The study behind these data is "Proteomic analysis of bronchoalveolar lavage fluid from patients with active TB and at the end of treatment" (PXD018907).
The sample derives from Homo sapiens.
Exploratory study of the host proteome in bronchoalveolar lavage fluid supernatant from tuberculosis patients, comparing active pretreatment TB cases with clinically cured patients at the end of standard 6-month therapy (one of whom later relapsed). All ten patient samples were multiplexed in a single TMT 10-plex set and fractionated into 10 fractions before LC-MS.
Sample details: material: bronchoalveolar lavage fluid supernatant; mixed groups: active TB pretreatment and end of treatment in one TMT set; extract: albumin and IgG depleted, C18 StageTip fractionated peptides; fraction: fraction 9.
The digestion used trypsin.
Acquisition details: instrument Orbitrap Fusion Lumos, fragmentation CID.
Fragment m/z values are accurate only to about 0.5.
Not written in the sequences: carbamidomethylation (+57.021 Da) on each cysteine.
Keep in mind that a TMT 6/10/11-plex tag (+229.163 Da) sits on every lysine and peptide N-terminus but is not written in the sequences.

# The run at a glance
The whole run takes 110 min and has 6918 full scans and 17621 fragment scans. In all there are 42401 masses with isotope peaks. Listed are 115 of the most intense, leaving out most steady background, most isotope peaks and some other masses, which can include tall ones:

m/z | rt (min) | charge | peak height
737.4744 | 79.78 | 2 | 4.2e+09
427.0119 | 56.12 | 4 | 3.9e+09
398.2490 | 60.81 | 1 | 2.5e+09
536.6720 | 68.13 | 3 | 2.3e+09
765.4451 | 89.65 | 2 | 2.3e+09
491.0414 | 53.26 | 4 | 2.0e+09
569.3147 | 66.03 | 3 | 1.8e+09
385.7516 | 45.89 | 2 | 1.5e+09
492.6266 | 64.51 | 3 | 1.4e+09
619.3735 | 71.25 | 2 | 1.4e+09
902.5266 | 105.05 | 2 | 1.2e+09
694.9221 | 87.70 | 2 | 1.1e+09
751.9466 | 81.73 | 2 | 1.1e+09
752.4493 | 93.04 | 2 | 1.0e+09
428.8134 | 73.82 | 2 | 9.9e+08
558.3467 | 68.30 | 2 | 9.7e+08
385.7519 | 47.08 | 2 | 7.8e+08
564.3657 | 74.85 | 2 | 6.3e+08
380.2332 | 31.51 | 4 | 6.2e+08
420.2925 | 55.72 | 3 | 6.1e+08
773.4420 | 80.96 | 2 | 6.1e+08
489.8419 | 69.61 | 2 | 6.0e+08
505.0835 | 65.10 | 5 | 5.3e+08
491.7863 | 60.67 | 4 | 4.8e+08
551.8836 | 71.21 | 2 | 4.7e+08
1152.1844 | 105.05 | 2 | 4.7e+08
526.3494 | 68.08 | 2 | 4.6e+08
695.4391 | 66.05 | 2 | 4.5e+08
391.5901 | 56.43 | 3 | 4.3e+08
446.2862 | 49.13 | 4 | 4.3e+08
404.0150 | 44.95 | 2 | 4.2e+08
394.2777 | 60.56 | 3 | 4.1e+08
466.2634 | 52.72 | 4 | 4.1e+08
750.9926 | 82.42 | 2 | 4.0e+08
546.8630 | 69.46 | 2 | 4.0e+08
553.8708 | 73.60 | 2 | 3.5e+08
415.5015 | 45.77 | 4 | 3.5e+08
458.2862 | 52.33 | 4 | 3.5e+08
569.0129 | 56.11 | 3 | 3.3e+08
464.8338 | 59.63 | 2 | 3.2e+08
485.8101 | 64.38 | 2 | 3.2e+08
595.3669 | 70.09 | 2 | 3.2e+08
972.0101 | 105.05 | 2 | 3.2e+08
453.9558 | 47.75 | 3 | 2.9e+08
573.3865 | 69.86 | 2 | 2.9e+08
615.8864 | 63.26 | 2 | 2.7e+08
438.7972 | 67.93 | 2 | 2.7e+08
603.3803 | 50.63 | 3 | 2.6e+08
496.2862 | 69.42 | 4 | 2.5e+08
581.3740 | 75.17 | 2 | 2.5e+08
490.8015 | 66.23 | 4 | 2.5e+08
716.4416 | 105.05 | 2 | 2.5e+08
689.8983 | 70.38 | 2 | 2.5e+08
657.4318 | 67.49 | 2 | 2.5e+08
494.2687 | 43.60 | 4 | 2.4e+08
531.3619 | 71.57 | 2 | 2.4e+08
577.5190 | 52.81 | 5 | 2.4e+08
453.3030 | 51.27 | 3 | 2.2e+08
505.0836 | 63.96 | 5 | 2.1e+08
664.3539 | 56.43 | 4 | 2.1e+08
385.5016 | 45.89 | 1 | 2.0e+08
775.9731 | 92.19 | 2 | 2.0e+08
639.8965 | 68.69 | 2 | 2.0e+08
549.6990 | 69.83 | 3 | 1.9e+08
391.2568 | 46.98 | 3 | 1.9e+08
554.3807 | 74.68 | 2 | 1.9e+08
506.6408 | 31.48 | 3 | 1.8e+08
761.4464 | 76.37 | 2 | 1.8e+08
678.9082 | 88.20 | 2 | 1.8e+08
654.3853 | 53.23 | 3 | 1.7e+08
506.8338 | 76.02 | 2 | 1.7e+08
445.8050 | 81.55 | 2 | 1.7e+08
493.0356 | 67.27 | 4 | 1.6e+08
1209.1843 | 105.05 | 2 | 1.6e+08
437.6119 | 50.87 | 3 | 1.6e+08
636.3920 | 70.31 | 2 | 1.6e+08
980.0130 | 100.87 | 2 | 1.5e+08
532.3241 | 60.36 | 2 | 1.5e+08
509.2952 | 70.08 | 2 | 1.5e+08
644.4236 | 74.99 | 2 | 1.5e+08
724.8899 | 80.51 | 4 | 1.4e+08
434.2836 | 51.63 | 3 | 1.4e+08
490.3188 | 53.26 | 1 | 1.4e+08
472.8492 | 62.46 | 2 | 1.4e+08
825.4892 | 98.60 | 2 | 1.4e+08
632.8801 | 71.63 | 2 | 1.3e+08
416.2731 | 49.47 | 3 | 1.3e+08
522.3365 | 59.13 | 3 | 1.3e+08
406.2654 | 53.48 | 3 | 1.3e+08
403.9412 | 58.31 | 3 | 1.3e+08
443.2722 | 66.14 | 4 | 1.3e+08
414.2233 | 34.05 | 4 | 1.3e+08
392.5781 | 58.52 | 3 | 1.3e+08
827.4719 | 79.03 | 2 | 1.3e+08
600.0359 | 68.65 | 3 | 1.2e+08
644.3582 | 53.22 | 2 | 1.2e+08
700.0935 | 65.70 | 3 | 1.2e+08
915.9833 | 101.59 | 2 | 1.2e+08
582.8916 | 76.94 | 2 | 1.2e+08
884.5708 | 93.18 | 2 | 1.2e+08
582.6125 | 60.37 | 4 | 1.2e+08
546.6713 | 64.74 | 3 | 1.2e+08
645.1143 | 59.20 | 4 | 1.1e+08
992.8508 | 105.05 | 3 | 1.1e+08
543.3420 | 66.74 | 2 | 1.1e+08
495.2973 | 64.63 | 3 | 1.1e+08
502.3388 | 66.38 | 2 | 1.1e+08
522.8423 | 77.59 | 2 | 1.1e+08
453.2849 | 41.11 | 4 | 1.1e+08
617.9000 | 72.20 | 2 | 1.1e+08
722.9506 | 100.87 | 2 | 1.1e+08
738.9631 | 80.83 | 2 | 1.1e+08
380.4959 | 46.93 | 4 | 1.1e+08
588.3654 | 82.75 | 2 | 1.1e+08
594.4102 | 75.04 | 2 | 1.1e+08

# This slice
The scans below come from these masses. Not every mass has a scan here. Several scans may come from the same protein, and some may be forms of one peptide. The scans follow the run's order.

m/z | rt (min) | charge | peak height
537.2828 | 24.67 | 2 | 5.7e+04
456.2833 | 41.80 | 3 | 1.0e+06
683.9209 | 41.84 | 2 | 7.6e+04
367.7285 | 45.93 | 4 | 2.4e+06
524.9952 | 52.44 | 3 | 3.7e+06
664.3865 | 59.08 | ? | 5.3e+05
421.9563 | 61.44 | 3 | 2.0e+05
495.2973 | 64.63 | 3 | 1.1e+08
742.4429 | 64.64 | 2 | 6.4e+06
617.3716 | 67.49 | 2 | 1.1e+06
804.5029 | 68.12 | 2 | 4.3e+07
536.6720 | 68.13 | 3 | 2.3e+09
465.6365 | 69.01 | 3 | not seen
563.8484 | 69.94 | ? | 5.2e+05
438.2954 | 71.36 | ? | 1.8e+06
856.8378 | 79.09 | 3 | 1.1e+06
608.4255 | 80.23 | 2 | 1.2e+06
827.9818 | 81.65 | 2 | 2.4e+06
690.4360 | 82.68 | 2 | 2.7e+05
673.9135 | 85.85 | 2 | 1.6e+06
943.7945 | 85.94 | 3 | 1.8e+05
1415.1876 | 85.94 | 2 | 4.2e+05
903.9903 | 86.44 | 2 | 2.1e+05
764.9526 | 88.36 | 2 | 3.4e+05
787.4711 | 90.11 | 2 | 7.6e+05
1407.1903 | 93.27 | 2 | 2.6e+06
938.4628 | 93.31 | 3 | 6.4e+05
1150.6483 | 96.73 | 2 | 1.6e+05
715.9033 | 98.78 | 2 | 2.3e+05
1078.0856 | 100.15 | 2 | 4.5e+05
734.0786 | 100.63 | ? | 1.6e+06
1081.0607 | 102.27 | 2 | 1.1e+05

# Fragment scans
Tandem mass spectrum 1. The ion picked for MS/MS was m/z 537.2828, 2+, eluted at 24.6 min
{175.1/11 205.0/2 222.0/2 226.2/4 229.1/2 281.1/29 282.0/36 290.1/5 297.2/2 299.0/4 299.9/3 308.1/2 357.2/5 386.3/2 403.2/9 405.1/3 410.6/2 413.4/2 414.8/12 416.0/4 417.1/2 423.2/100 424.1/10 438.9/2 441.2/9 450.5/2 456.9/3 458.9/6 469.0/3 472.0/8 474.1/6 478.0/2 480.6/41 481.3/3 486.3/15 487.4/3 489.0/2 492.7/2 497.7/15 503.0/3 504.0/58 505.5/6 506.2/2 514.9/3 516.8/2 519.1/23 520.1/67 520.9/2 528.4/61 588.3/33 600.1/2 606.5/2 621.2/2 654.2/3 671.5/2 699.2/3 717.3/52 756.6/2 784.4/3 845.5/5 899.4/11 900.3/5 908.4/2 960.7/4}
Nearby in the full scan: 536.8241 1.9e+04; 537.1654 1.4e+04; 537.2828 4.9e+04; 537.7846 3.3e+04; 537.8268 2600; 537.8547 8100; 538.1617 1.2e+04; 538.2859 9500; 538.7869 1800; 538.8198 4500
Peak labels: none
Best hit: unidentified

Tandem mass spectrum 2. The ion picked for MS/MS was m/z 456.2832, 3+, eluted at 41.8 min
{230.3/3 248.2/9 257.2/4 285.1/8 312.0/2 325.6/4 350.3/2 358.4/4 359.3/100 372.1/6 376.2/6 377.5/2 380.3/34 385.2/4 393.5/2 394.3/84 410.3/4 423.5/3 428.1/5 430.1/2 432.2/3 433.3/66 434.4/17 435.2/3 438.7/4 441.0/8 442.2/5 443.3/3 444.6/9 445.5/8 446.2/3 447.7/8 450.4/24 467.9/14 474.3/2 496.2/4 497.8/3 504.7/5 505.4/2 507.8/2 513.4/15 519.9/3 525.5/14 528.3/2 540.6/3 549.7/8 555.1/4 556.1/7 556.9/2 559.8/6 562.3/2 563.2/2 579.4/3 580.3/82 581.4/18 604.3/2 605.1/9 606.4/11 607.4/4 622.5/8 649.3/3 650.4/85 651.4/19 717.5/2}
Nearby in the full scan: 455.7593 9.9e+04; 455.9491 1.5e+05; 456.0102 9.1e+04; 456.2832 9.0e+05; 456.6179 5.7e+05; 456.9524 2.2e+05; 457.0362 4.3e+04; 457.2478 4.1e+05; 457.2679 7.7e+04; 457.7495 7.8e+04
Peak labels:
* 376.2 = y1
* 433.3 = y2
* 580.3 = y3
* 717.5 = y4
* 359.3 = y4 2+
* 513.4 = b3
* 650.4 = b4
* 394.3 = b5 2+
* 467.9 = b6 2+
* 450.4 = prec-H2O 3+
* 434.4 = y2 13C
* 581.4 = y3 13C
* 651.4 = b4 13C
Best hit: VLAHHFGK
Estimated probability: 99%
Could also be: none

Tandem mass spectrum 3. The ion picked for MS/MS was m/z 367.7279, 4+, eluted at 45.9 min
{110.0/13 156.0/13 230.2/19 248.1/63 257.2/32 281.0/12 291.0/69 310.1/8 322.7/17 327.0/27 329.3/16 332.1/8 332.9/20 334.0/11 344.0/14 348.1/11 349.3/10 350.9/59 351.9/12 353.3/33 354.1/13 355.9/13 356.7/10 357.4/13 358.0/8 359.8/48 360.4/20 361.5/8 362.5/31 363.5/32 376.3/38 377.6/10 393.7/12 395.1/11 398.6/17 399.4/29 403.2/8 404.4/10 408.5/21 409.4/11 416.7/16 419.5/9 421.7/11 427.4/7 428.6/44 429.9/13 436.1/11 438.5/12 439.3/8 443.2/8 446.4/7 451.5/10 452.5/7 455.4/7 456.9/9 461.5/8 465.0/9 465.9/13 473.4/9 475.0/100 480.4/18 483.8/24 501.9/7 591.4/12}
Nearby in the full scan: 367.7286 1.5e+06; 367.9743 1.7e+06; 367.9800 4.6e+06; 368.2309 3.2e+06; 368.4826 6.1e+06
Peak labels: none
Best hit: unknown

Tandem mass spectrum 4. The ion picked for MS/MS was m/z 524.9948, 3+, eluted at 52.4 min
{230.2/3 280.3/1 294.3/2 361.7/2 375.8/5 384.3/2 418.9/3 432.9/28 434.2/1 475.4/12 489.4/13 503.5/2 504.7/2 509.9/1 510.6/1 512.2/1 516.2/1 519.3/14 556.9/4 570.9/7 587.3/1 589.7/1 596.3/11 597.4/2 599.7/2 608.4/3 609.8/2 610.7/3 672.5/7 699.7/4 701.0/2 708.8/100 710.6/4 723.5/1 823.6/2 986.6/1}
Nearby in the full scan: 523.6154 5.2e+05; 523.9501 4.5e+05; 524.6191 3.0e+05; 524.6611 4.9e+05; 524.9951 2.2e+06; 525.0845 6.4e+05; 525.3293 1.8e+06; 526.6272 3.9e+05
Peak labels:
* 432.9 = y2
* 596.3 = y3
* 294.3 = b1 2+
* 489.4 = b4 2+
* 570.9 = b5 2+
* 597.4 = y3 13C
Best hit: KYNLYGK
Estimated probability: 98%
Could also be: none

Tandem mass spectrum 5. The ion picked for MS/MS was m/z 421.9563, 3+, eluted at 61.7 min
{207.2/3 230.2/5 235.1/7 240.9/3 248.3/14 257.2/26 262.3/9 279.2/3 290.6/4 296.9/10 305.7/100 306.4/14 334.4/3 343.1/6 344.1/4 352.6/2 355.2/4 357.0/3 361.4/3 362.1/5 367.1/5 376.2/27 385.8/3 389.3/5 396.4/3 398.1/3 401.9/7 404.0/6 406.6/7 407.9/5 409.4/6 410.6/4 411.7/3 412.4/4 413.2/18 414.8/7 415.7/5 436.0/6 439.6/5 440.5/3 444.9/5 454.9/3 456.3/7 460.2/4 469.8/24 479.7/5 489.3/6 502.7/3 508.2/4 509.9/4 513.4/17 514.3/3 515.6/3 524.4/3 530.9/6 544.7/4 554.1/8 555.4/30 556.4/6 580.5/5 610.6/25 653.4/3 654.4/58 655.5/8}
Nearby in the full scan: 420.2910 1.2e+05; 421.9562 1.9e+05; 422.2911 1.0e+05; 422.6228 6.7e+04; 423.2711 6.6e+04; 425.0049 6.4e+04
Peak labels:
* 376.2 = y1
* 513.4 = y2
* 257.2 = y2 2+
* 305.7 = y3 2+
* 456.3 = b2
* 555.4 = b3
* 654.4 = b4
* 514.3 = y2 13C
* 556.4 = b3 13C
* 655.5 = b4 13C
Best hit: LIVVPHK
Estimated probability: 99%
Could also be: none

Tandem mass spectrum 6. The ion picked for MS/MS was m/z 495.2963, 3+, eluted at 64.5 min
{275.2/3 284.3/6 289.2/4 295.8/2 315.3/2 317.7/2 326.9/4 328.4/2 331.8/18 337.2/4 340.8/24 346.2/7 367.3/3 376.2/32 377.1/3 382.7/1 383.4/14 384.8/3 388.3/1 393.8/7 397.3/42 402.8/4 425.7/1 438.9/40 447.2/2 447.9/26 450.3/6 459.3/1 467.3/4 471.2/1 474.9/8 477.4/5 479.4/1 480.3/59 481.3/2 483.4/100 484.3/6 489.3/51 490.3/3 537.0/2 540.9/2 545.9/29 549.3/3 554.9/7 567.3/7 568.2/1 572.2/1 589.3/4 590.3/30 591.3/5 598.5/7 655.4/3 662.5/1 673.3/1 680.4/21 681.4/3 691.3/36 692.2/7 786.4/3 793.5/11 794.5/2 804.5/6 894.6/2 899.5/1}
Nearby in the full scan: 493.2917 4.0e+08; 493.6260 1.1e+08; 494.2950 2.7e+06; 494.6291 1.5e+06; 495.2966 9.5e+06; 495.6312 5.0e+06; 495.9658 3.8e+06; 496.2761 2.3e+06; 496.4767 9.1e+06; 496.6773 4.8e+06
Peak labels:
* 289.2 = y2
* 376.2 = y3
* 489.3 = y4
* 590.3 = y5
* 295.8 = y5 2+
* 691.3 = y6
* 346.2 = y6 2+
* 804.5 = y7
* 402.8 = y7 2+
* 367.3 = b1
* 480.3 = b2
* 567.3 = b3
* 680.4 = b4
* 340.8 = b4 2+
* 793.5 = b5
* 397.3 = b5 2+
* 894.6 = b6
* 447.9 = b6 2+
* 554.9 = b8 2+
* 598.5 = b9 2+
* 655.4 = b10 2+
* 786.4 = y7-H2O
* 549.3 = b3-H2O
* 331.8 = b4-H2O 2+
* 438.9 = b6-H2O 2+
* 545.9 = b8-H2O 2+
* 377.1 = y3 13C
* 481.3 = b2 13C
* 490.3 = y4 13C
* 568.2 = b3 13C
* 591.3 = y5 13C
* 681.4 = b4 13C
* 692.2 = y6 13C
* 794.5 = b5 13C
Best hit: HLSLLTTLSNR
Estimated probability: 99%
Could also be: none

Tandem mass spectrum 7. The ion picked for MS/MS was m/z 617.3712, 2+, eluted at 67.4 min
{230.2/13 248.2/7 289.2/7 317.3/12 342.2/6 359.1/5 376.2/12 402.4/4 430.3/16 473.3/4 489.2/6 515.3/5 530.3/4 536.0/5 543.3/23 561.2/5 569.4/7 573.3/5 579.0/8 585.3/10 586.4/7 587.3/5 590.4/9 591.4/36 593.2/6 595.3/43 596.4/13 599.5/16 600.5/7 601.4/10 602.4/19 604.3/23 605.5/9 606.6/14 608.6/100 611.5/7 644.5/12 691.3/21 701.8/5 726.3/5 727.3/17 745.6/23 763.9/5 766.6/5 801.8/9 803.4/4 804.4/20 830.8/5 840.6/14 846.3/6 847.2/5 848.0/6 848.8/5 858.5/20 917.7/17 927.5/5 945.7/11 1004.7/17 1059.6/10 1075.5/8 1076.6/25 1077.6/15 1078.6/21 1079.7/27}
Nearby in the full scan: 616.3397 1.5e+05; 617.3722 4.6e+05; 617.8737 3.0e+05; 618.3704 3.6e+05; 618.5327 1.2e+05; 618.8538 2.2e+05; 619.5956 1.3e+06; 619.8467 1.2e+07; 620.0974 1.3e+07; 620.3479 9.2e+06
Against scan 6, this peptide measures about 250.14 Da lighter. Shared peaks include that scan's y3, y4, y5, y6 and y7. Shifted by that mass: scan 6's b3 to 317.3 (b1 here), b4 to 430.3 (b2 here), b5 to 543.3 (b3 here), b6 to 644.5 (b4 here).
Peak labels:
* 376.2 = y3
* 489.2 = y4
* 590.4 = y5
* 691.3 = y6
* 804.4 = y7
* 917.7 = y8
* 317.3 = b1
* 430.3 = b2
* 543.3 = b3
* 644.5 = b4
* 745.6 = b5
* 858.5 = b6
* 945.7 = b7
* 1059.6 = b8
* 359.1 = y3-NH3
* 573.3 = y5-NH3
* 840.6 = b6-H2O
* 927.5 = b7-H2O
* 402.4 = a2
* 515.3 = a3
* 608.6 = prec-H2O 2+
Best hit: SLLTTLSNR
Estimated probability: 99%
Could also be: none

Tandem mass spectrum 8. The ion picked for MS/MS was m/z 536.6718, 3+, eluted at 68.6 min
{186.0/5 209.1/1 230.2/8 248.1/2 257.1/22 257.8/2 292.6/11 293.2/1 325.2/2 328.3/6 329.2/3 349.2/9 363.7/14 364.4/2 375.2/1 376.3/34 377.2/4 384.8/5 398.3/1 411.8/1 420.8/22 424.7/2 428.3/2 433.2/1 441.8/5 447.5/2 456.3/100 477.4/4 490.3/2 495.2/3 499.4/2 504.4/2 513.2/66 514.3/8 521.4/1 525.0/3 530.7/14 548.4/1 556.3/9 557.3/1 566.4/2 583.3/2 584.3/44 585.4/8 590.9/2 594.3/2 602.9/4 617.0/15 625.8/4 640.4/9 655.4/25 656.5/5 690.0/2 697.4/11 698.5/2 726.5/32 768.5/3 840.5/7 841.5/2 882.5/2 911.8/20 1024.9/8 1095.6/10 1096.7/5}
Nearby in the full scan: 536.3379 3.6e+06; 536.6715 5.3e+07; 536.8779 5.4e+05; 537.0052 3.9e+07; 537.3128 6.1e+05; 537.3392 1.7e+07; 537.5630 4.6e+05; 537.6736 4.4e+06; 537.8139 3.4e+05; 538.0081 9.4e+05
Peak labels:
* 376.3 = y1
* 513.2 = y2
* 257.1 = y2 2+
* 584.3 = y3
* 292.6 = y3 2+
* 697.4 = y4
* 349.2 = y4 2+
* 768.5 = y5
* 384.8 = y5 2+
* 882.5 = y6
* 441.8 = y6 2+
* 477.4 = y7 2+
* 590.9 = y10 2+
* 640.4 = y11 2+
* 329.2 = b1
* 428.3 = b2
* 556.3 = b4
* 655.4 = b5
* 726.5 = b6
* 363.7 = b6 2+
* 840.5 = b7
* 420.8 = b7 2+
* 456.3 = b8 2+
* 1095.6 = b10
* 617.0 = b11 2+
* 495.2 = y2-H2O
* 530.7 = prec-H2O 3+
* 377.2 = y1 13C
* 514.3 = y2 13C
* 557.3 = b4 13C
* 585.4 = y3 13C
* 656.5 = b5 13C
* 698.5 = y4 13C
* 841.5 = b7 13C
* 1096.7 = b10 13C
Best hit: VVAGVANALAHK
Estimated probability: 99%
Could also be: none

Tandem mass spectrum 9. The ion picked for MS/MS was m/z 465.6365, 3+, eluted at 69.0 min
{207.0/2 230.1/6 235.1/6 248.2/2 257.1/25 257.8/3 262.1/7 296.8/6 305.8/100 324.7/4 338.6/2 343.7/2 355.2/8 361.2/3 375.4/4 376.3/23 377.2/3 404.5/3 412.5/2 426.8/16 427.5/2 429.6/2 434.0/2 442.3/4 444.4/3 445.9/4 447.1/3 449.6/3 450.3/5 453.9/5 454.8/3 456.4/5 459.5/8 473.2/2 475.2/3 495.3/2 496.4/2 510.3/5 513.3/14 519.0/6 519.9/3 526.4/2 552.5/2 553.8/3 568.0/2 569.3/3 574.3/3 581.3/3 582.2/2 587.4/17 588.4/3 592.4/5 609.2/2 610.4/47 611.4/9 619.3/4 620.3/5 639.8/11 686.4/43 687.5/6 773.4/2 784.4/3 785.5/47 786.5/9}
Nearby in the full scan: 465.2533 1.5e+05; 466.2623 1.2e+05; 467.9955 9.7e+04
Relative to scan 5, this peptide measures about 131.04 Da heavier. The peaks in common include that scan's y1, y2, y2 2+ and y3 2+. Shifted by that mass: that scan's b2 to 587.4 (b3 here), b3 to 686.4 (b4 here), b4 to 785.5 (b5 here).
Peak labels:
* 376.3 = y1
* 513.3 = y2
* 257.1 = y2 2+
* 610.4 = y3
* 305.8 = y3 2+
* 355.2 = y4 2+
* 361.2 = b1
* 587.4 = b3
* 686.4 = b4
* 785.5 = b5
* 592.4 = y3-H2O
* 377.2 = y1 13C
* 588.4 = b3 13C
* 611.4 = y3 13C
* 687.5 = b4 13C
* 786.5 = b5 13C
Best hit: MLIVVPHK
Estimated probability: 99%
Could also be: none

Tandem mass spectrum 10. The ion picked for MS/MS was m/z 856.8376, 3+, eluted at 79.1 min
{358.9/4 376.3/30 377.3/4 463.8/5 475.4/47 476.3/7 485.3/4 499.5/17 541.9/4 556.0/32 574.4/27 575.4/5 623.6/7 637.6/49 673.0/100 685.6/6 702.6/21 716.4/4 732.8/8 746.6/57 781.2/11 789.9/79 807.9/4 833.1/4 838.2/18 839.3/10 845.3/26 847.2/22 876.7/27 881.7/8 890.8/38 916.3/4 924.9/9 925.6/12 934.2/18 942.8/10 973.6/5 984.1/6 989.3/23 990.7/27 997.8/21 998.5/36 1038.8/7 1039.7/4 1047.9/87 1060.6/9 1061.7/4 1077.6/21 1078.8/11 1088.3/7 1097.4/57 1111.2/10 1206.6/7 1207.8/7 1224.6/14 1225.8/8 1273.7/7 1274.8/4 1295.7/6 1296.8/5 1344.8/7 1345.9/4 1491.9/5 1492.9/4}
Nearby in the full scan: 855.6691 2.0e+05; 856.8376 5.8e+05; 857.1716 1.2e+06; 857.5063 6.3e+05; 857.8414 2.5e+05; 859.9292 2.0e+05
Peak labels:
* 376.3 = y1
* 475.4 = y2
* 574.4 = y3
* 702.6 = y4
* 876.7 = y6
* 990.7 = y7
* 1077.6 = y8
* 1224.6 = y9
* 1295.7 = y10
* 716.4 = b2
* 358.9 = b2 2+
* 997.8 = b5
* 499.5 = b5 2+
* 556.0 = b6 2+
* 1273.7 = b7
* 637.6 = b7 2+
* 1344.8 = b8
* 673.0 = b8 2+
* 1491.9 = b9
* 746.6 = b9 2+
* 789.9 = b10 2+
* 847.2 = b11 2+
* 890.8 = b12 2+
* 934.2 = b13 2+
* 998.5 = b14 2+
* 1047.9 = b15 2+
* 1097.4 = b16 2+
* 685.6 = y4-NH3
* 973.6 = y7-NH3
* 1060.6 = y8-NH3
* 1207.8 = y9-NH3
* 781.2 = b10-H2O 2+
* 838.2 = b11-H2O 2+
* 881.7 = b12-H2O 2+
* 989.3 = b14-H2O 2+
* 1038.8 = b15-H2O 2+
* 1088.3 = b16-H2O 2+
* 377.3 = y1 13C
* 476.3 = y2 13C
* 575.4 = y3 13C
* 1061.7 = y8-NH3 13C
* 1078.8 = y8 13C
* 1225.8 = y9 13C
* 1274.8 = b7 13C
* 1296.8 = y10 13C
* 1345.9 = b8 13C
* 1492.9 = b9 13C
Best hit: EKPLALYAFSNSSQVVK
Estimated probability: 99%
Could also be: none

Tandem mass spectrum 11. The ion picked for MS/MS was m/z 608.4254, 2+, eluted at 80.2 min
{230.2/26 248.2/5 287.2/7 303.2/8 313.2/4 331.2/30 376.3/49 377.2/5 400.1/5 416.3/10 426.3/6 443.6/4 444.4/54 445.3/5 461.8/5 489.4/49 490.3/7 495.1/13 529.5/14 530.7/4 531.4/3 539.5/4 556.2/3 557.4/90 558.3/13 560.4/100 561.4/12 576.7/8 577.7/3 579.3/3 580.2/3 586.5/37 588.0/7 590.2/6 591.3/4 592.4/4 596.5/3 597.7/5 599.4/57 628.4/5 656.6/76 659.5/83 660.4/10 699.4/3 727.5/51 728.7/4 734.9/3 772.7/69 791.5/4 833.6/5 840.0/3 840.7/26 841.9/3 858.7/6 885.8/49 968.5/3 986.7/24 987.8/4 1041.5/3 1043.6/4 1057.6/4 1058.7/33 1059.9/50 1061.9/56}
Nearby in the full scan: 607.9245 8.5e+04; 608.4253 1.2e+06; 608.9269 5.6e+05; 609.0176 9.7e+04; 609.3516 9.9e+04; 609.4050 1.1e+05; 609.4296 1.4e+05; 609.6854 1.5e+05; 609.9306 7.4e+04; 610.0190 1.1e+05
Peak labels:
* 376.3 = y1
* 489.4 = y2
* 560.4 = y3
* 659.5 = y4
* 772.7 = y5
* 885.8 = y6
* 331.2 = b1
* 444.4 = b2
* 557.4 = b3
* 656.6 = b4
* 727.5 = b5
* 840.7 = b6
* 426.3 = b2-H2O
* 539.5 = b3-H2O
* 303.2 = a1
* 416.3 = a2
* 529.5 = a3
* 599.4 = prec-H2O 2+
* 377.2 = y1 13C
* 445.3 = b2 13C
* 490.3 = y2 13C
* 558.3 = b3 13C
* 561.4 = y3 13C
* 660.4 = y4 13C
* 841.9 = b6 13C
Best hit: TLLVALK
Estimated probability: 99%
Could also be: none

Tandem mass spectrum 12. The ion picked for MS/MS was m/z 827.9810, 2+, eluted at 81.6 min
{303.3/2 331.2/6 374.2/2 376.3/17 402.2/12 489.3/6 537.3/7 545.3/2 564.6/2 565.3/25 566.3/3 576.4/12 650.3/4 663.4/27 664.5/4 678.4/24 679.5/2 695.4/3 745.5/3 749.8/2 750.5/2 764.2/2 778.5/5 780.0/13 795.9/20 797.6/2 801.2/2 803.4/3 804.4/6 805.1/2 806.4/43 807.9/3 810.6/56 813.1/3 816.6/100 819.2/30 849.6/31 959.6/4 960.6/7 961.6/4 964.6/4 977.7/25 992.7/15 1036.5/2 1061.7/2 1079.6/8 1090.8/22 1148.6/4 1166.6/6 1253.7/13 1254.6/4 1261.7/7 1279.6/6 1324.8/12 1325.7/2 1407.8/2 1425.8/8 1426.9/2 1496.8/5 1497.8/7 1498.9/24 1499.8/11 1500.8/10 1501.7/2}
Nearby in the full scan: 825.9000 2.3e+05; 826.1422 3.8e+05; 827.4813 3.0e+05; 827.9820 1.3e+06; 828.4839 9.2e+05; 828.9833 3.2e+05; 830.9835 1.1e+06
Peak labels:
* 376.3 = y1
* 489.3 = y2
* 576.4 = y3
* 663.4 = y4
* 849.6 = y5
* 977.7 = y6
* 1090.8 = y7
* 1253.7 = y8
* 1324.8 = y9
* 331.2 = b1
* 402.2 = b2
* 565.3 = b3
* 678.4 = b4
* 806.4 = b5
* 992.7 = b6
* 1079.6 = b7
* 1166.6 = b8
* 1279.6 = b9
* 959.6 = y6-H2O
* 960.6 = y6-NH3
* 1061.7 = b7-H2O
* 1148.6 = b8-H2O
* 1261.7 = b9-H2O
* 303.3 = a1
* 374.2 = a2
* 537.3 = a3
* 650.3 = a4
* 778.5 = a5
* 964.6 = a6
* 819.2 = prec-H2O 2+
* 566.3 = b3 13C
* 664.5 = y4 13C
* 679.5 = b4 13C
* 961.6 = y6-NH3 13C
* 1254.6 = y8 13C
* 1325.7 = y9 13C
Best hit: TAYLQWSSLK
Estimated probability: 99%
Could also be: none

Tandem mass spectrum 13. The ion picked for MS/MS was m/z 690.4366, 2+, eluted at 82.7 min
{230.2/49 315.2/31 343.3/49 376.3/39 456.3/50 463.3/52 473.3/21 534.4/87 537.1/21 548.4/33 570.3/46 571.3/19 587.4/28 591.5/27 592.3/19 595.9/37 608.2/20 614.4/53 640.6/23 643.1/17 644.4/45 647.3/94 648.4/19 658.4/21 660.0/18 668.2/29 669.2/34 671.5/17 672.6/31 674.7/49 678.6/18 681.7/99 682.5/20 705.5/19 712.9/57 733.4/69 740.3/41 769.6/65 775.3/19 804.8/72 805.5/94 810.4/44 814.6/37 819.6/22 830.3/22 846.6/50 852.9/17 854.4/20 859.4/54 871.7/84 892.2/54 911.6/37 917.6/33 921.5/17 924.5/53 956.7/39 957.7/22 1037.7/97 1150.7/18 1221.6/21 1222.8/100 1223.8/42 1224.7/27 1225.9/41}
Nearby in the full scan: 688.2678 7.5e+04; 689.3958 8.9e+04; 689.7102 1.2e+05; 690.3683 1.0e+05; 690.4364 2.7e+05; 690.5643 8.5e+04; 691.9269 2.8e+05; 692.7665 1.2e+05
Peak labels:
* 376.3 = y1
* 463.3 = y2
* 534.4 = y3
* 647.3 = y4
* 810.4 = y5
* 924.5 = y6
* 1037.7 = y7
* 343.3 = b1
* 456.3 = b2
* 570.3 = b3
* 733.4 = b4
* 846.6 = b5
* 917.6 = b6
* 315.2 = a1
* 681.7 = prec-H2O 2+
* 571.3 = b3 13C
* 648.4 = y4 13C
Best hit: ILNYIASK
Estimated probability: 99%
Could also be: none

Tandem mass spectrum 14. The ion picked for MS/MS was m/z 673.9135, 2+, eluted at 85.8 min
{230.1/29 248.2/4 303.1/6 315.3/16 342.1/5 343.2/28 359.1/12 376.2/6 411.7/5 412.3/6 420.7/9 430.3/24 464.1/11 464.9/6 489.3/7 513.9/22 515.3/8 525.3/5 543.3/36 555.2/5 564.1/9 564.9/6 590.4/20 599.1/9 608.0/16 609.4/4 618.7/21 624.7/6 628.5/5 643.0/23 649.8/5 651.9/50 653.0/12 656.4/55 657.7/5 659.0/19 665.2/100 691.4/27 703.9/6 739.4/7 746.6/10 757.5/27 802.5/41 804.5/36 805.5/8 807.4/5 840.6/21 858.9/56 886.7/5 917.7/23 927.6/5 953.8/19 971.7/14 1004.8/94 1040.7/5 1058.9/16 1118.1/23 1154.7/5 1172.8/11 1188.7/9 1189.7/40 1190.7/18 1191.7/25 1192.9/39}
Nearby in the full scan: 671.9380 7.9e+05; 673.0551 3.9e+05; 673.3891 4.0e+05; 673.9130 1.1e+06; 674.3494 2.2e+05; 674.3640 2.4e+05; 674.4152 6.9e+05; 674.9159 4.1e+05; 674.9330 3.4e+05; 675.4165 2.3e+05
Against scan 7, this peptide measures about 113.08 Da heavier. Recurring here: scan 7's y3, y4, y5, y6, y7 and y8. Moved by the same mass: that scan's b1 to 430.3 (b2 here), b2 to 543.3 (b3 here), b3 to 656.4 (b4 here), b4 to 757.5 (b5 here), b6 to 971.7 (b7 here).
Peak labels:
* 376.2 = y3
* 489.3 = y4
* 590.4 = y5
* 691.4 = y6
* 804.5 = y7
* 917.7 = y8
* 1004.8 = y9
* 343.2 = b1
* 430.3 = b2
* 543.3 = b3
* 656.4 = b4
* 757.5 = b5
* 971.7 = b7
* 1172.8 = b9
* 359.1 = y3-NH3
* 412.3 = b2-H2O
* 525.3 = b3-H2O
* 739.4 = b5-H2O
* 840.6 = b6-H2O
* 1040.7 = b8-H2O
* 1154.7 = b9-H2O
* 315.3 = a1
* 515.3 = a3
* 628.5 = a4
* 665.2 = prec-H2O 2+
* 805.5 = y7 13C
Best hit: LSLLTTLSNR
Estimated probability: 99%
Could also be: none

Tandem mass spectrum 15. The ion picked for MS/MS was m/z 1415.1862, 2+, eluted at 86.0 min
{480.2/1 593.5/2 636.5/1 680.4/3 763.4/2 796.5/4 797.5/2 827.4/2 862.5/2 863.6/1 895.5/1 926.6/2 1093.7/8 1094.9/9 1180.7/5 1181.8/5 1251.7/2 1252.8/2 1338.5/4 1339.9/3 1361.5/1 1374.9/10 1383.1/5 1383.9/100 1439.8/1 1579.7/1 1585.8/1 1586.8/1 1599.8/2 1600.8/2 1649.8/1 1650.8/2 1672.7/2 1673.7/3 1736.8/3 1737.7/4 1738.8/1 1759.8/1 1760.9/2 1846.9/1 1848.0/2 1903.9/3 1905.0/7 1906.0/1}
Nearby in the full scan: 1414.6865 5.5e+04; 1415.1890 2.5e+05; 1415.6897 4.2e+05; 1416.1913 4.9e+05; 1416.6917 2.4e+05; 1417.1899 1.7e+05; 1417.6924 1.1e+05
Peak labels:
* 636.5 = y3
* 796.5 = y4
* 895.5 = y5
* 1093.7 = y7
* 1180.7 = y8
* 1251.7 = y9
* 1903.9 = y15
* 593.5 = b3
* 680.4 = b4
* 827.4 = b5
* 926.6 = b6
* 1649.8 = b13
* 1736.8 = b14
* 797.5 = y4 13C
* 1252.8 = y9 13C
* 1737.7 = b14 13C
Best hit: SYLSM[Oxidation]VGSCCTSASPTVCFLK
Estimated probability: 99%
Could also be: none

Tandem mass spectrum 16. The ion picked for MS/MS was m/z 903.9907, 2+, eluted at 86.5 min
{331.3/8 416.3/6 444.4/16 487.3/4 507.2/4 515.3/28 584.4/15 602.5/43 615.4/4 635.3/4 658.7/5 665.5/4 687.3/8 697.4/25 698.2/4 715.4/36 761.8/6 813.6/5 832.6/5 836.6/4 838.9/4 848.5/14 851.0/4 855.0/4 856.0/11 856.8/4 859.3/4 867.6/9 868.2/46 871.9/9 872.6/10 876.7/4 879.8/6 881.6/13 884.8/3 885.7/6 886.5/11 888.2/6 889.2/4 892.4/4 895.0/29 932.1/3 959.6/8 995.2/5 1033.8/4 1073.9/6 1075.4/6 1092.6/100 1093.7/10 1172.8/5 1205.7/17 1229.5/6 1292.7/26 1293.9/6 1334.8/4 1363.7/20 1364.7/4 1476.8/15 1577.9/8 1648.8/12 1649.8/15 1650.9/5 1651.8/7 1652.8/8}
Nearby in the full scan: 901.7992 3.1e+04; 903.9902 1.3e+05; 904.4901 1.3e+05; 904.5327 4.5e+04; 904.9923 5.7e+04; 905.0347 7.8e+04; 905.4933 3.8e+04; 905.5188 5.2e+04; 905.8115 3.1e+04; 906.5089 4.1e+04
Peak labels:
* 507.2 = y5
* 635.3 = y7
* 848.5 = y10
* 1092.6 = y12
* 1205.7 = y13
* 1292.7 = y14
* 1363.7 = y15
* 1476.8 = y16
* 331.3 = b1
* 444.4 = b2
* 515.3 = b3
* 602.5 = b4
* 715.4 = b5
* 959.6 = b7
* 1172.8 = b10
* 1075.4 = y12-NH3
* 584.4 = b4-H2O
* 697.4 = b5-H2O
* 416.3 = a2
* 487.3 = a3
* 895.0 = prec-H2O 2+
* 698.2 = b5-H2O 13C
* 1093.7 = y12 13C
* 1293.9 = y14 13C
* 1364.7 = y15 13C
Best hit: TLASLPFGGVGASGMGR
Estimated probability: 99%
Could also be: none

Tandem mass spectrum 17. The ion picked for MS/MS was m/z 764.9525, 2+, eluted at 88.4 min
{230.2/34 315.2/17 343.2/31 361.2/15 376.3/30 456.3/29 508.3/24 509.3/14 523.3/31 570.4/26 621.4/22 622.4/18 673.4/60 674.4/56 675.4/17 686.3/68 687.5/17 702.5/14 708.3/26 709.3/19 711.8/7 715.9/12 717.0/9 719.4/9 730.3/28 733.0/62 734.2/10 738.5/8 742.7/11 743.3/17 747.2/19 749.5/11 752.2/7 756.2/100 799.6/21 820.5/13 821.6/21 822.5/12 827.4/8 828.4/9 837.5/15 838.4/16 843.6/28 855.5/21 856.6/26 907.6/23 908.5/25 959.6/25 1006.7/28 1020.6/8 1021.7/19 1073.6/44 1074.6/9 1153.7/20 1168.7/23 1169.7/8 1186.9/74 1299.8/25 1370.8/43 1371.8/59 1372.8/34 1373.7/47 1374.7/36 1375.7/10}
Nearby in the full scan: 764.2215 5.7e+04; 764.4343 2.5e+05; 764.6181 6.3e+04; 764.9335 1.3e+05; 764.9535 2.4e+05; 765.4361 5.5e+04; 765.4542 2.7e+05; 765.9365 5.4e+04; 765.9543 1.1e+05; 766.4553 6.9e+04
Peak labels:
* 376.3 = y1
* 523.3 = y2
* 686.3 = y3
* 799.6 = y4
* 959.6 = y5
* 1073.6 = y6
* 343.2 = b1
* 456.3 = b2
* 570.4 = b3
* 730.3 = b4
* 843.6 = b5
* 1006.7 = b6
* 1153.7 = b7
* 1168.7 = y7-H2O
* 315.2 = a1
* 702.5 = a4
* 756.2 = prec-H2O 2+
* 687.5 = y3 13C
* 1074.6 = y6 13C
Best hit: ILNCIYFK
Estimated probability: 99%
Could also be: none

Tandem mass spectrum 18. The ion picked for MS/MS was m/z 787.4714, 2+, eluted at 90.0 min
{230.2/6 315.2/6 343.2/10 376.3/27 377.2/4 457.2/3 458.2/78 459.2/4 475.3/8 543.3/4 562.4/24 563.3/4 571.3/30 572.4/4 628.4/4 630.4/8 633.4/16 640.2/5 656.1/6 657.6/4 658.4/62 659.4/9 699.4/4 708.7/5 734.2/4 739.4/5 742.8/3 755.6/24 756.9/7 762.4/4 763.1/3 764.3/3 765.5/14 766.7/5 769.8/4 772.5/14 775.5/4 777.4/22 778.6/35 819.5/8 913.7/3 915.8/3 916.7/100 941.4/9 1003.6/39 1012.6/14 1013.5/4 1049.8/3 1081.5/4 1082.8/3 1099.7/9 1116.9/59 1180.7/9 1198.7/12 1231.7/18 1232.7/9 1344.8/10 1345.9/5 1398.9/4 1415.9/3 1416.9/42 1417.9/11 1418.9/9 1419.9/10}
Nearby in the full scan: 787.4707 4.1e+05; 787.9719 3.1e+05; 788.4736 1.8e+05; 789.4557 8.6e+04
Peak labels:
* 376.3 = y1
* 475.3 = y2
* 562.4 = y3
* 633.4 = y4
* 819.5 = y5
* 916.7 = y6
* 1003.6 = y7
* 1116.9 = y8
* 1231.7 = y9
* 343.2 = b1
* 458.2 = b2
* 571.3 = b3
* 658.4 = b4
* 755.6 = b5
* 941.4 = b6
* 1012.6 = b7
* 1099.7 = b8
* 1198.7 = b9
* 457.2 = y2-H2O
* 640.2 = b4-H2O
* 1081.5 = b8-H2O
* 1180.7 = b9-H2O
* 315.2 = a1
* 543.3 = a3
* 630.4 = a4
* 778.6 = prec-H2O 2+
* 377.2 = y1 13C
* 459.2 = b2 13C
* 563.3 = y3 13C
* 572.4 = b3 13C
* 659.4 = b4 13C
* 1013.5 = b7 13C
* 1232.7 = y9 13C
Best hit: LDLSPWASVK
Estimated probability: 99%
Could also be: none

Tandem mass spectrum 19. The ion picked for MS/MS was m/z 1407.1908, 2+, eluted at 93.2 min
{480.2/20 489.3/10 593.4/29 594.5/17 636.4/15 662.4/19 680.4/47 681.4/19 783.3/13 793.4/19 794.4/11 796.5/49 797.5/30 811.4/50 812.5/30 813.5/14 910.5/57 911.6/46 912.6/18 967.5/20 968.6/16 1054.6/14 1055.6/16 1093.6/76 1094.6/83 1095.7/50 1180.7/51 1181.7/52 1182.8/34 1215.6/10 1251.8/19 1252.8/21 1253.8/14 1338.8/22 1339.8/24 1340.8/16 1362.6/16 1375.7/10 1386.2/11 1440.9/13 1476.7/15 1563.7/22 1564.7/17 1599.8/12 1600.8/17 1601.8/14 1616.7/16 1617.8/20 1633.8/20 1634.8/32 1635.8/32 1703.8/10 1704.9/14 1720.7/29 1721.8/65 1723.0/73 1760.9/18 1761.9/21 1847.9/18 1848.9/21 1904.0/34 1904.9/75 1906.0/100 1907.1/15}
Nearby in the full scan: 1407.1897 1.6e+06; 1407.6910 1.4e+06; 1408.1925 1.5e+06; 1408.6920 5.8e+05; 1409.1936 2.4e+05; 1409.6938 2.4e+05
Against scan 15, the neutral mass is about 15.99 Da lighter. Shared peaks include that scan's b3, b4, y3, y4, y7, y8, y9 and y15. Shifted by that mass: that scan's b5 to 811.4, b6 to 910.5, b13 to 1633.8, b14 to 1720.7.
Peak labels:
* 489.3 = y2
* 636.4 = y3
* 796.5 = y4
* 1093.6 = y7
* 1180.7 = y8
* 1251.8 = y9
* 1338.8 = y10
* 1599.8 = y12
* 1904.0 = y15
* 480.2 = b2
* 593.4 = b3
* 680.4 = b4
* 811.4 = b5
* 910.5 = b6
* 967.5 = b7
* 1054.6 = b8
* 1633.8 = b13
* 1720.7 = b14
* 662.4 = b4-H2O
* 793.4 = b5-H2O
* 783.3 = a5
* 681.4 = b4 13C
* 794.4 = b5-H2O 13C
* 797.5 = y4 13C
* 812.5 = b5 13C
* 968.6 = b7 13C
Best hit: SYLSMVGSCCTSASPTVCFLK
Estimated probability: 99%
Could also be: none

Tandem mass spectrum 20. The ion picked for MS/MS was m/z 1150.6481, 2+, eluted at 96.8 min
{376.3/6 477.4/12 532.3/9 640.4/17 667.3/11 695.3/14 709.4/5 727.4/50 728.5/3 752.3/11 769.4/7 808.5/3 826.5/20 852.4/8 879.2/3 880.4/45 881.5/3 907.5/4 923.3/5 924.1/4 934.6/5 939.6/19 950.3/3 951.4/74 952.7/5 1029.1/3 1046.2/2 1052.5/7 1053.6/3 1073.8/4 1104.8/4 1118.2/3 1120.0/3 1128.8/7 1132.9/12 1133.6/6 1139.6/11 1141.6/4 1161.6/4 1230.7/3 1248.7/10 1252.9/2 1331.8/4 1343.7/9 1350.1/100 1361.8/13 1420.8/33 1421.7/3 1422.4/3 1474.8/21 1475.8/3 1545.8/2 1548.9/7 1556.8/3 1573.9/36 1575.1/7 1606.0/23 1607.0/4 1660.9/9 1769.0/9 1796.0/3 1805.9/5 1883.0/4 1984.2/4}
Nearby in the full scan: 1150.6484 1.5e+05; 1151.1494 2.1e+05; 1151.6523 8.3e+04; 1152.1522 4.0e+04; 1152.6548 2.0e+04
Peak labels:
* 376.3 = y1
* 477.4 = y2
* 640.4 = y3
* 727.4 = y4
* 826.5 = y5
* 939.6 = y6
* 1052.5 = y7
* 1139.6 = y8
* 1420.8 = y11
* 1548.9 = y12
* 1606.0 = y13
* 1769.0 = y14
* 1883.0 = y15
* 1984.2 = y16
* 532.3 = b3
* 695.3 = b4
* 752.3 = b5
* 880.4 = b6
* 951.4 = b7
* 1161.6 = b9
* 1248.7 = b10
* 1361.8 = b11
* 1474.8 = b12
* 1573.9 = b13
* 1660.9 = b14
* 709.4 = y4-H2O
* 808.5 = y5-H2O
* 1331.8 = y10-H2O
* 1230.7 = b10-H2O
* 1343.7 = b11-H2O
* 1556.8 = b13-NH3
* 1805.9 = b15-H2O
* 667.3 = a4
* 852.4 = a6
* 1133.6 = a9
* 1545.8 = a13
* 1796.0 = a15
* 1141.6 = prec-H2O 2+
* 728.5 = y4 13C
* 881.5 = b6 13C
* 1053.6 = y7 13C
* 1421.7 = y11 13C
* 1475.8 = b12 13C
* 1607.0 = y13 13C
Best hit: STNYGQAPLSLLVSYTK
Estimated probability: 99%
Could also be: none

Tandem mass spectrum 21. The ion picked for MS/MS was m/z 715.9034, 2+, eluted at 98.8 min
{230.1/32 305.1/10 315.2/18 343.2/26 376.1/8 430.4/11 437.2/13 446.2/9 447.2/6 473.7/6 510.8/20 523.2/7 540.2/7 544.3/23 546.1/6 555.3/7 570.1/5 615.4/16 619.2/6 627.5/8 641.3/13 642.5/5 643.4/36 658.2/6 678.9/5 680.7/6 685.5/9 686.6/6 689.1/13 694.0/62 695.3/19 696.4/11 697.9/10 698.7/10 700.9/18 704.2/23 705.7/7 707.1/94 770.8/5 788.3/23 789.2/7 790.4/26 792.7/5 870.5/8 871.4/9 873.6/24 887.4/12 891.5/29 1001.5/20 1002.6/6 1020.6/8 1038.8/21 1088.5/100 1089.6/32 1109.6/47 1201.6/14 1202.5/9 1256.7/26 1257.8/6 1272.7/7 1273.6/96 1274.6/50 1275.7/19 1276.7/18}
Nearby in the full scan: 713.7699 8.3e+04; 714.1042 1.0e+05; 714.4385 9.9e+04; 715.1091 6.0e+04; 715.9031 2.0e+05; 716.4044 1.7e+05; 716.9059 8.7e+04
Peak labels:
* 540.2 = y4
* 641.3 = y5
* 788.3 = y6
* 887.4 = y7
* 1001.5 = y8
* 1088.5 = y9
* 343.2 = b1
* 430.4 = b2
* 544.3 = b3
* 643.4 = b4
* 790.4 = b5
* 891.5 = b6
* 1109.6 = b8
* 1256.7 = b9
* 305.1 = y2-NH3
* 376.1 = y3-NH3
* 523.2 = y4-NH3
* 870.5 = y7-NH3
* 1020.6 = b7-H2O
* 315.2 = a1
* 615.4 = a4
* 707.1 = prec-H2O 2+
* 642.5 = y5 13C
* 789.2 = y6 13C
* 1002.6 = y8 13C
* 1089.6 = y9 13C
* 1257.8 = b9 13C
Best hit: ISNVFTFAFR
Estimated probability: 99%
Could also be: none

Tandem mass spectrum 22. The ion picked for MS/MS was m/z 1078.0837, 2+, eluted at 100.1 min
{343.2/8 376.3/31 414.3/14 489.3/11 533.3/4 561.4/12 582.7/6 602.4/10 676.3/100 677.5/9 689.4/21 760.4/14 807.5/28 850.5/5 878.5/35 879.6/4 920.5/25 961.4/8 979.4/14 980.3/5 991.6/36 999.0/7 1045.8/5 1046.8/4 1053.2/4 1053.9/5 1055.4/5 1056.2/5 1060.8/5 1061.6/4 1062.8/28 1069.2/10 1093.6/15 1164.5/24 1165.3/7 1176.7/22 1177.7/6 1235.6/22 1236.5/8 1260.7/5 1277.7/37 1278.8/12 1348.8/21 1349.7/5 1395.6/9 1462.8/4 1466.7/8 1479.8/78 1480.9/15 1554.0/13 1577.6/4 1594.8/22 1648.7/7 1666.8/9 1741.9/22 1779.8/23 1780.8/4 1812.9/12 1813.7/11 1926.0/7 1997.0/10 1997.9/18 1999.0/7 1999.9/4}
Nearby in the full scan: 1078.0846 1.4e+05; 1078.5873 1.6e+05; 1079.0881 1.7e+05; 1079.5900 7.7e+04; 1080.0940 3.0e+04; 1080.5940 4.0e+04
Peak labels:
* 376.3 = y1
* 489.3 = y2
* 602.4 = y3
* 689.4 = y4
* 760.4 = y5
* 920.5 = y6
* 991.6 = y7
* 1062.8 = y8
* 1176.7 = y9
* 1277.7 = y10
* 1348.8 = y11
* 1479.8 = y12
* 1594.8 = y13
* 1741.9 = y14
* 1812.9 = y15
* 343.2 = b1
* 414.3 = b2
* 561.4 = b3
* 676.3 = b4
* 807.5 = b5
* 878.5 = b6
* 979.4 = b7
* 1093.6 = b8
* 1164.5 = b9
* 1235.6 = b10
* 1395.6 = b11
* 1466.7 = b12
* 1554.0 = b13
* 1666.8 = b14
* 1779.8 = b15
* 1260.7 = y10-NH3
* 1462.8 = y12-NH3
* 1577.6 = y13-NH3
* 961.4 = b7-H2O
* 1648.7 = b14-H2O
* 533.3 = a3
* 850.5 = a6
* 1069.2 = prec-H2O 2+
* 677.5 = b4 13C
* 879.6 = b6 13C
* 980.3 = b7 13C
* 1177.7 = y9 13C
* 1236.5 = b10 13C
* 1278.8 = y10 13C
* 1349.7 = y11 13C
* 1480.9 = y12 13C
* 1780.8 = b15 13C
* 1813.7 = y15 13C
Best hit: LAFDMATNAACASLLK
Estimated probability: 99%
Could also be: none

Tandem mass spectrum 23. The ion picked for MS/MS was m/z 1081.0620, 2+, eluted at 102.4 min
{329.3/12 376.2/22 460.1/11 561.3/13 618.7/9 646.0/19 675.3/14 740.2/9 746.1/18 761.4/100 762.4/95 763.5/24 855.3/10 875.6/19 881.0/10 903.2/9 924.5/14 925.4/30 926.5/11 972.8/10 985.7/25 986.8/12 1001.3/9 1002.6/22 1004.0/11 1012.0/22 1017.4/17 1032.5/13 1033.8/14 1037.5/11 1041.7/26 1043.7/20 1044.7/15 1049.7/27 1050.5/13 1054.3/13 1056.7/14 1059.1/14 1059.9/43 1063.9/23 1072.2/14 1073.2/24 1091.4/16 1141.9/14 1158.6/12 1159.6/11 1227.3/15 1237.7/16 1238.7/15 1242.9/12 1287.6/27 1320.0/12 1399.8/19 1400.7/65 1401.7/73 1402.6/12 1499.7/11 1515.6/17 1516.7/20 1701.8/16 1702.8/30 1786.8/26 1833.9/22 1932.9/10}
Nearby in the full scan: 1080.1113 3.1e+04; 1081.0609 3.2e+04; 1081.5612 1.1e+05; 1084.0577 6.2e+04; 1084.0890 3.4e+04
Peak labels:
* 376.2 = y1
* 561.3 = y3
* 675.3 = y4
* 875.6 = y6
* 1237.7 = y9
* 1400.7 = y10
* 1515.6 = y11
* 1701.8 = y12
* 329.3 = b1
* 460.1 = b2
* 761.4 = b4
* 924.5 = b5
* 1158.6 = b7
* 1399.8 = b9
* 1043.7 = a6
* 1072.2 = prec-H2O 2+
* 1159.6 = b7 13C
Best hit: VMWDYFSQLSNNAK
Estimated probability: 99%
Could also be: none

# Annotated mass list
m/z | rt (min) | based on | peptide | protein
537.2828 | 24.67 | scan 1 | unknown | -
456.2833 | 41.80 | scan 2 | VLAHHFGK | HBB (or a close relative)
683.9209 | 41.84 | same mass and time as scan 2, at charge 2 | VLAHHFGK | HBB (or a close relative)
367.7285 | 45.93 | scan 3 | unknown | -
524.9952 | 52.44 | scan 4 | KYNLYGK | GSTA1 (or a close relative)
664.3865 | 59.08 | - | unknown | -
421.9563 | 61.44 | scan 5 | LIVVPHK | SERPIND1
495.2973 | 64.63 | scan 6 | HLSLLTTLSNR | GC
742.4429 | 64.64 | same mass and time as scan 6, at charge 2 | HLSLLTTLSNR | GC
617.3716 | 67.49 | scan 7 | SLLTTLSNR | GC
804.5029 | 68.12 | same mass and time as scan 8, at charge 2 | VVAGVANALAHK | HBB (or a close relative)
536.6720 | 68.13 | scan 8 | VVAGVANALAHK | HBB (or a close relative)
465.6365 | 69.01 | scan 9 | MLIVVPHK | SERPIND1
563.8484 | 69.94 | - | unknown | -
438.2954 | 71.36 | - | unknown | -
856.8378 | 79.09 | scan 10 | EKPLALYAFSNSSQVVK | ALDH3B1
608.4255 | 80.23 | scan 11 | TLLVALK | PPP2CA (or a close relative)
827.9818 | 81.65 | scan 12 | TAYLQWSSLK | IGHV5-10-1 (or a close relative)
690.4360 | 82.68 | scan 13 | ILNYIASK | GSTA1 (or a close relative)
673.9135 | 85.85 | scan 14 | LSLLTTLSNR | GC
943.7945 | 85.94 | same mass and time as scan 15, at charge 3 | SYLSM[Oxidation]VGSCCTSASPTVCFLK | GC
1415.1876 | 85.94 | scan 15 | SYLSM[Oxidation]VGSCCTSASPTVCFLK | GC
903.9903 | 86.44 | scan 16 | TLASLPFGGVGASGMGR | ALDH3B1
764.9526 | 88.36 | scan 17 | ILNCIYFK | SERPIND1
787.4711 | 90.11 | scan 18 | LDLSPWASVK | LPO
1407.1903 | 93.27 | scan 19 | SYLSMVGSCCTSASPTVCFLK | GC
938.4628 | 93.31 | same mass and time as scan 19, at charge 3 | SYLSMVGSCCTSASPTVCFLK | GC
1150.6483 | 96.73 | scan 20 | STNYGQAPLSLLVSYTK | GC
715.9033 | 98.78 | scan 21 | ISNVFTFAFR | LPO
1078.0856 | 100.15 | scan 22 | LAFDMATNAACASLLK | OSTF1
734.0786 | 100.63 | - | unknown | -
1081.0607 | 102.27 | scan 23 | VMWDYFSQLSNNAK | APOA4

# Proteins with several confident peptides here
- Scans 2 and 8: 2 peptides of Hemoglobin subunit beta (HBB, P68871). These scans cover residues 114-121 and 134-145 of its 147 residues. 1 of the peptides could also come from a close relative.
- Scans 4 and 13: 2 peptides of Glutathione S-transferase A1 (GSTA1, P08263). These scans cover residues 71-84 of its 222 residues. Each could also come from a close relative.
- Scans 5, 9 and 17: 3 peptides of Heparin cofactor 2 (SERPIND1, P05546). These scans cover residues 289-296 and 355-362 of its 499 residues.
- Scans 6, 7, 14, 15, 19 and 20: 5 peptides of Vitamin D-binding protein (GC, P02774). These scans cover residues 164-201 and 208-218 of its 474 residues.
- Scans 10 and 16: 2 peptides of Aldehyde dehydrogenase family 3 member B1 (ALDH3B1, P43353). These scans cover residues 359-375 and 396-412 of its 468 residues.
- Scans 18 and 21: 2 peptides of Lactoperoxidase (LPO, P22079). These scans cover residues 456-465 and 702-711 of its 712 residues.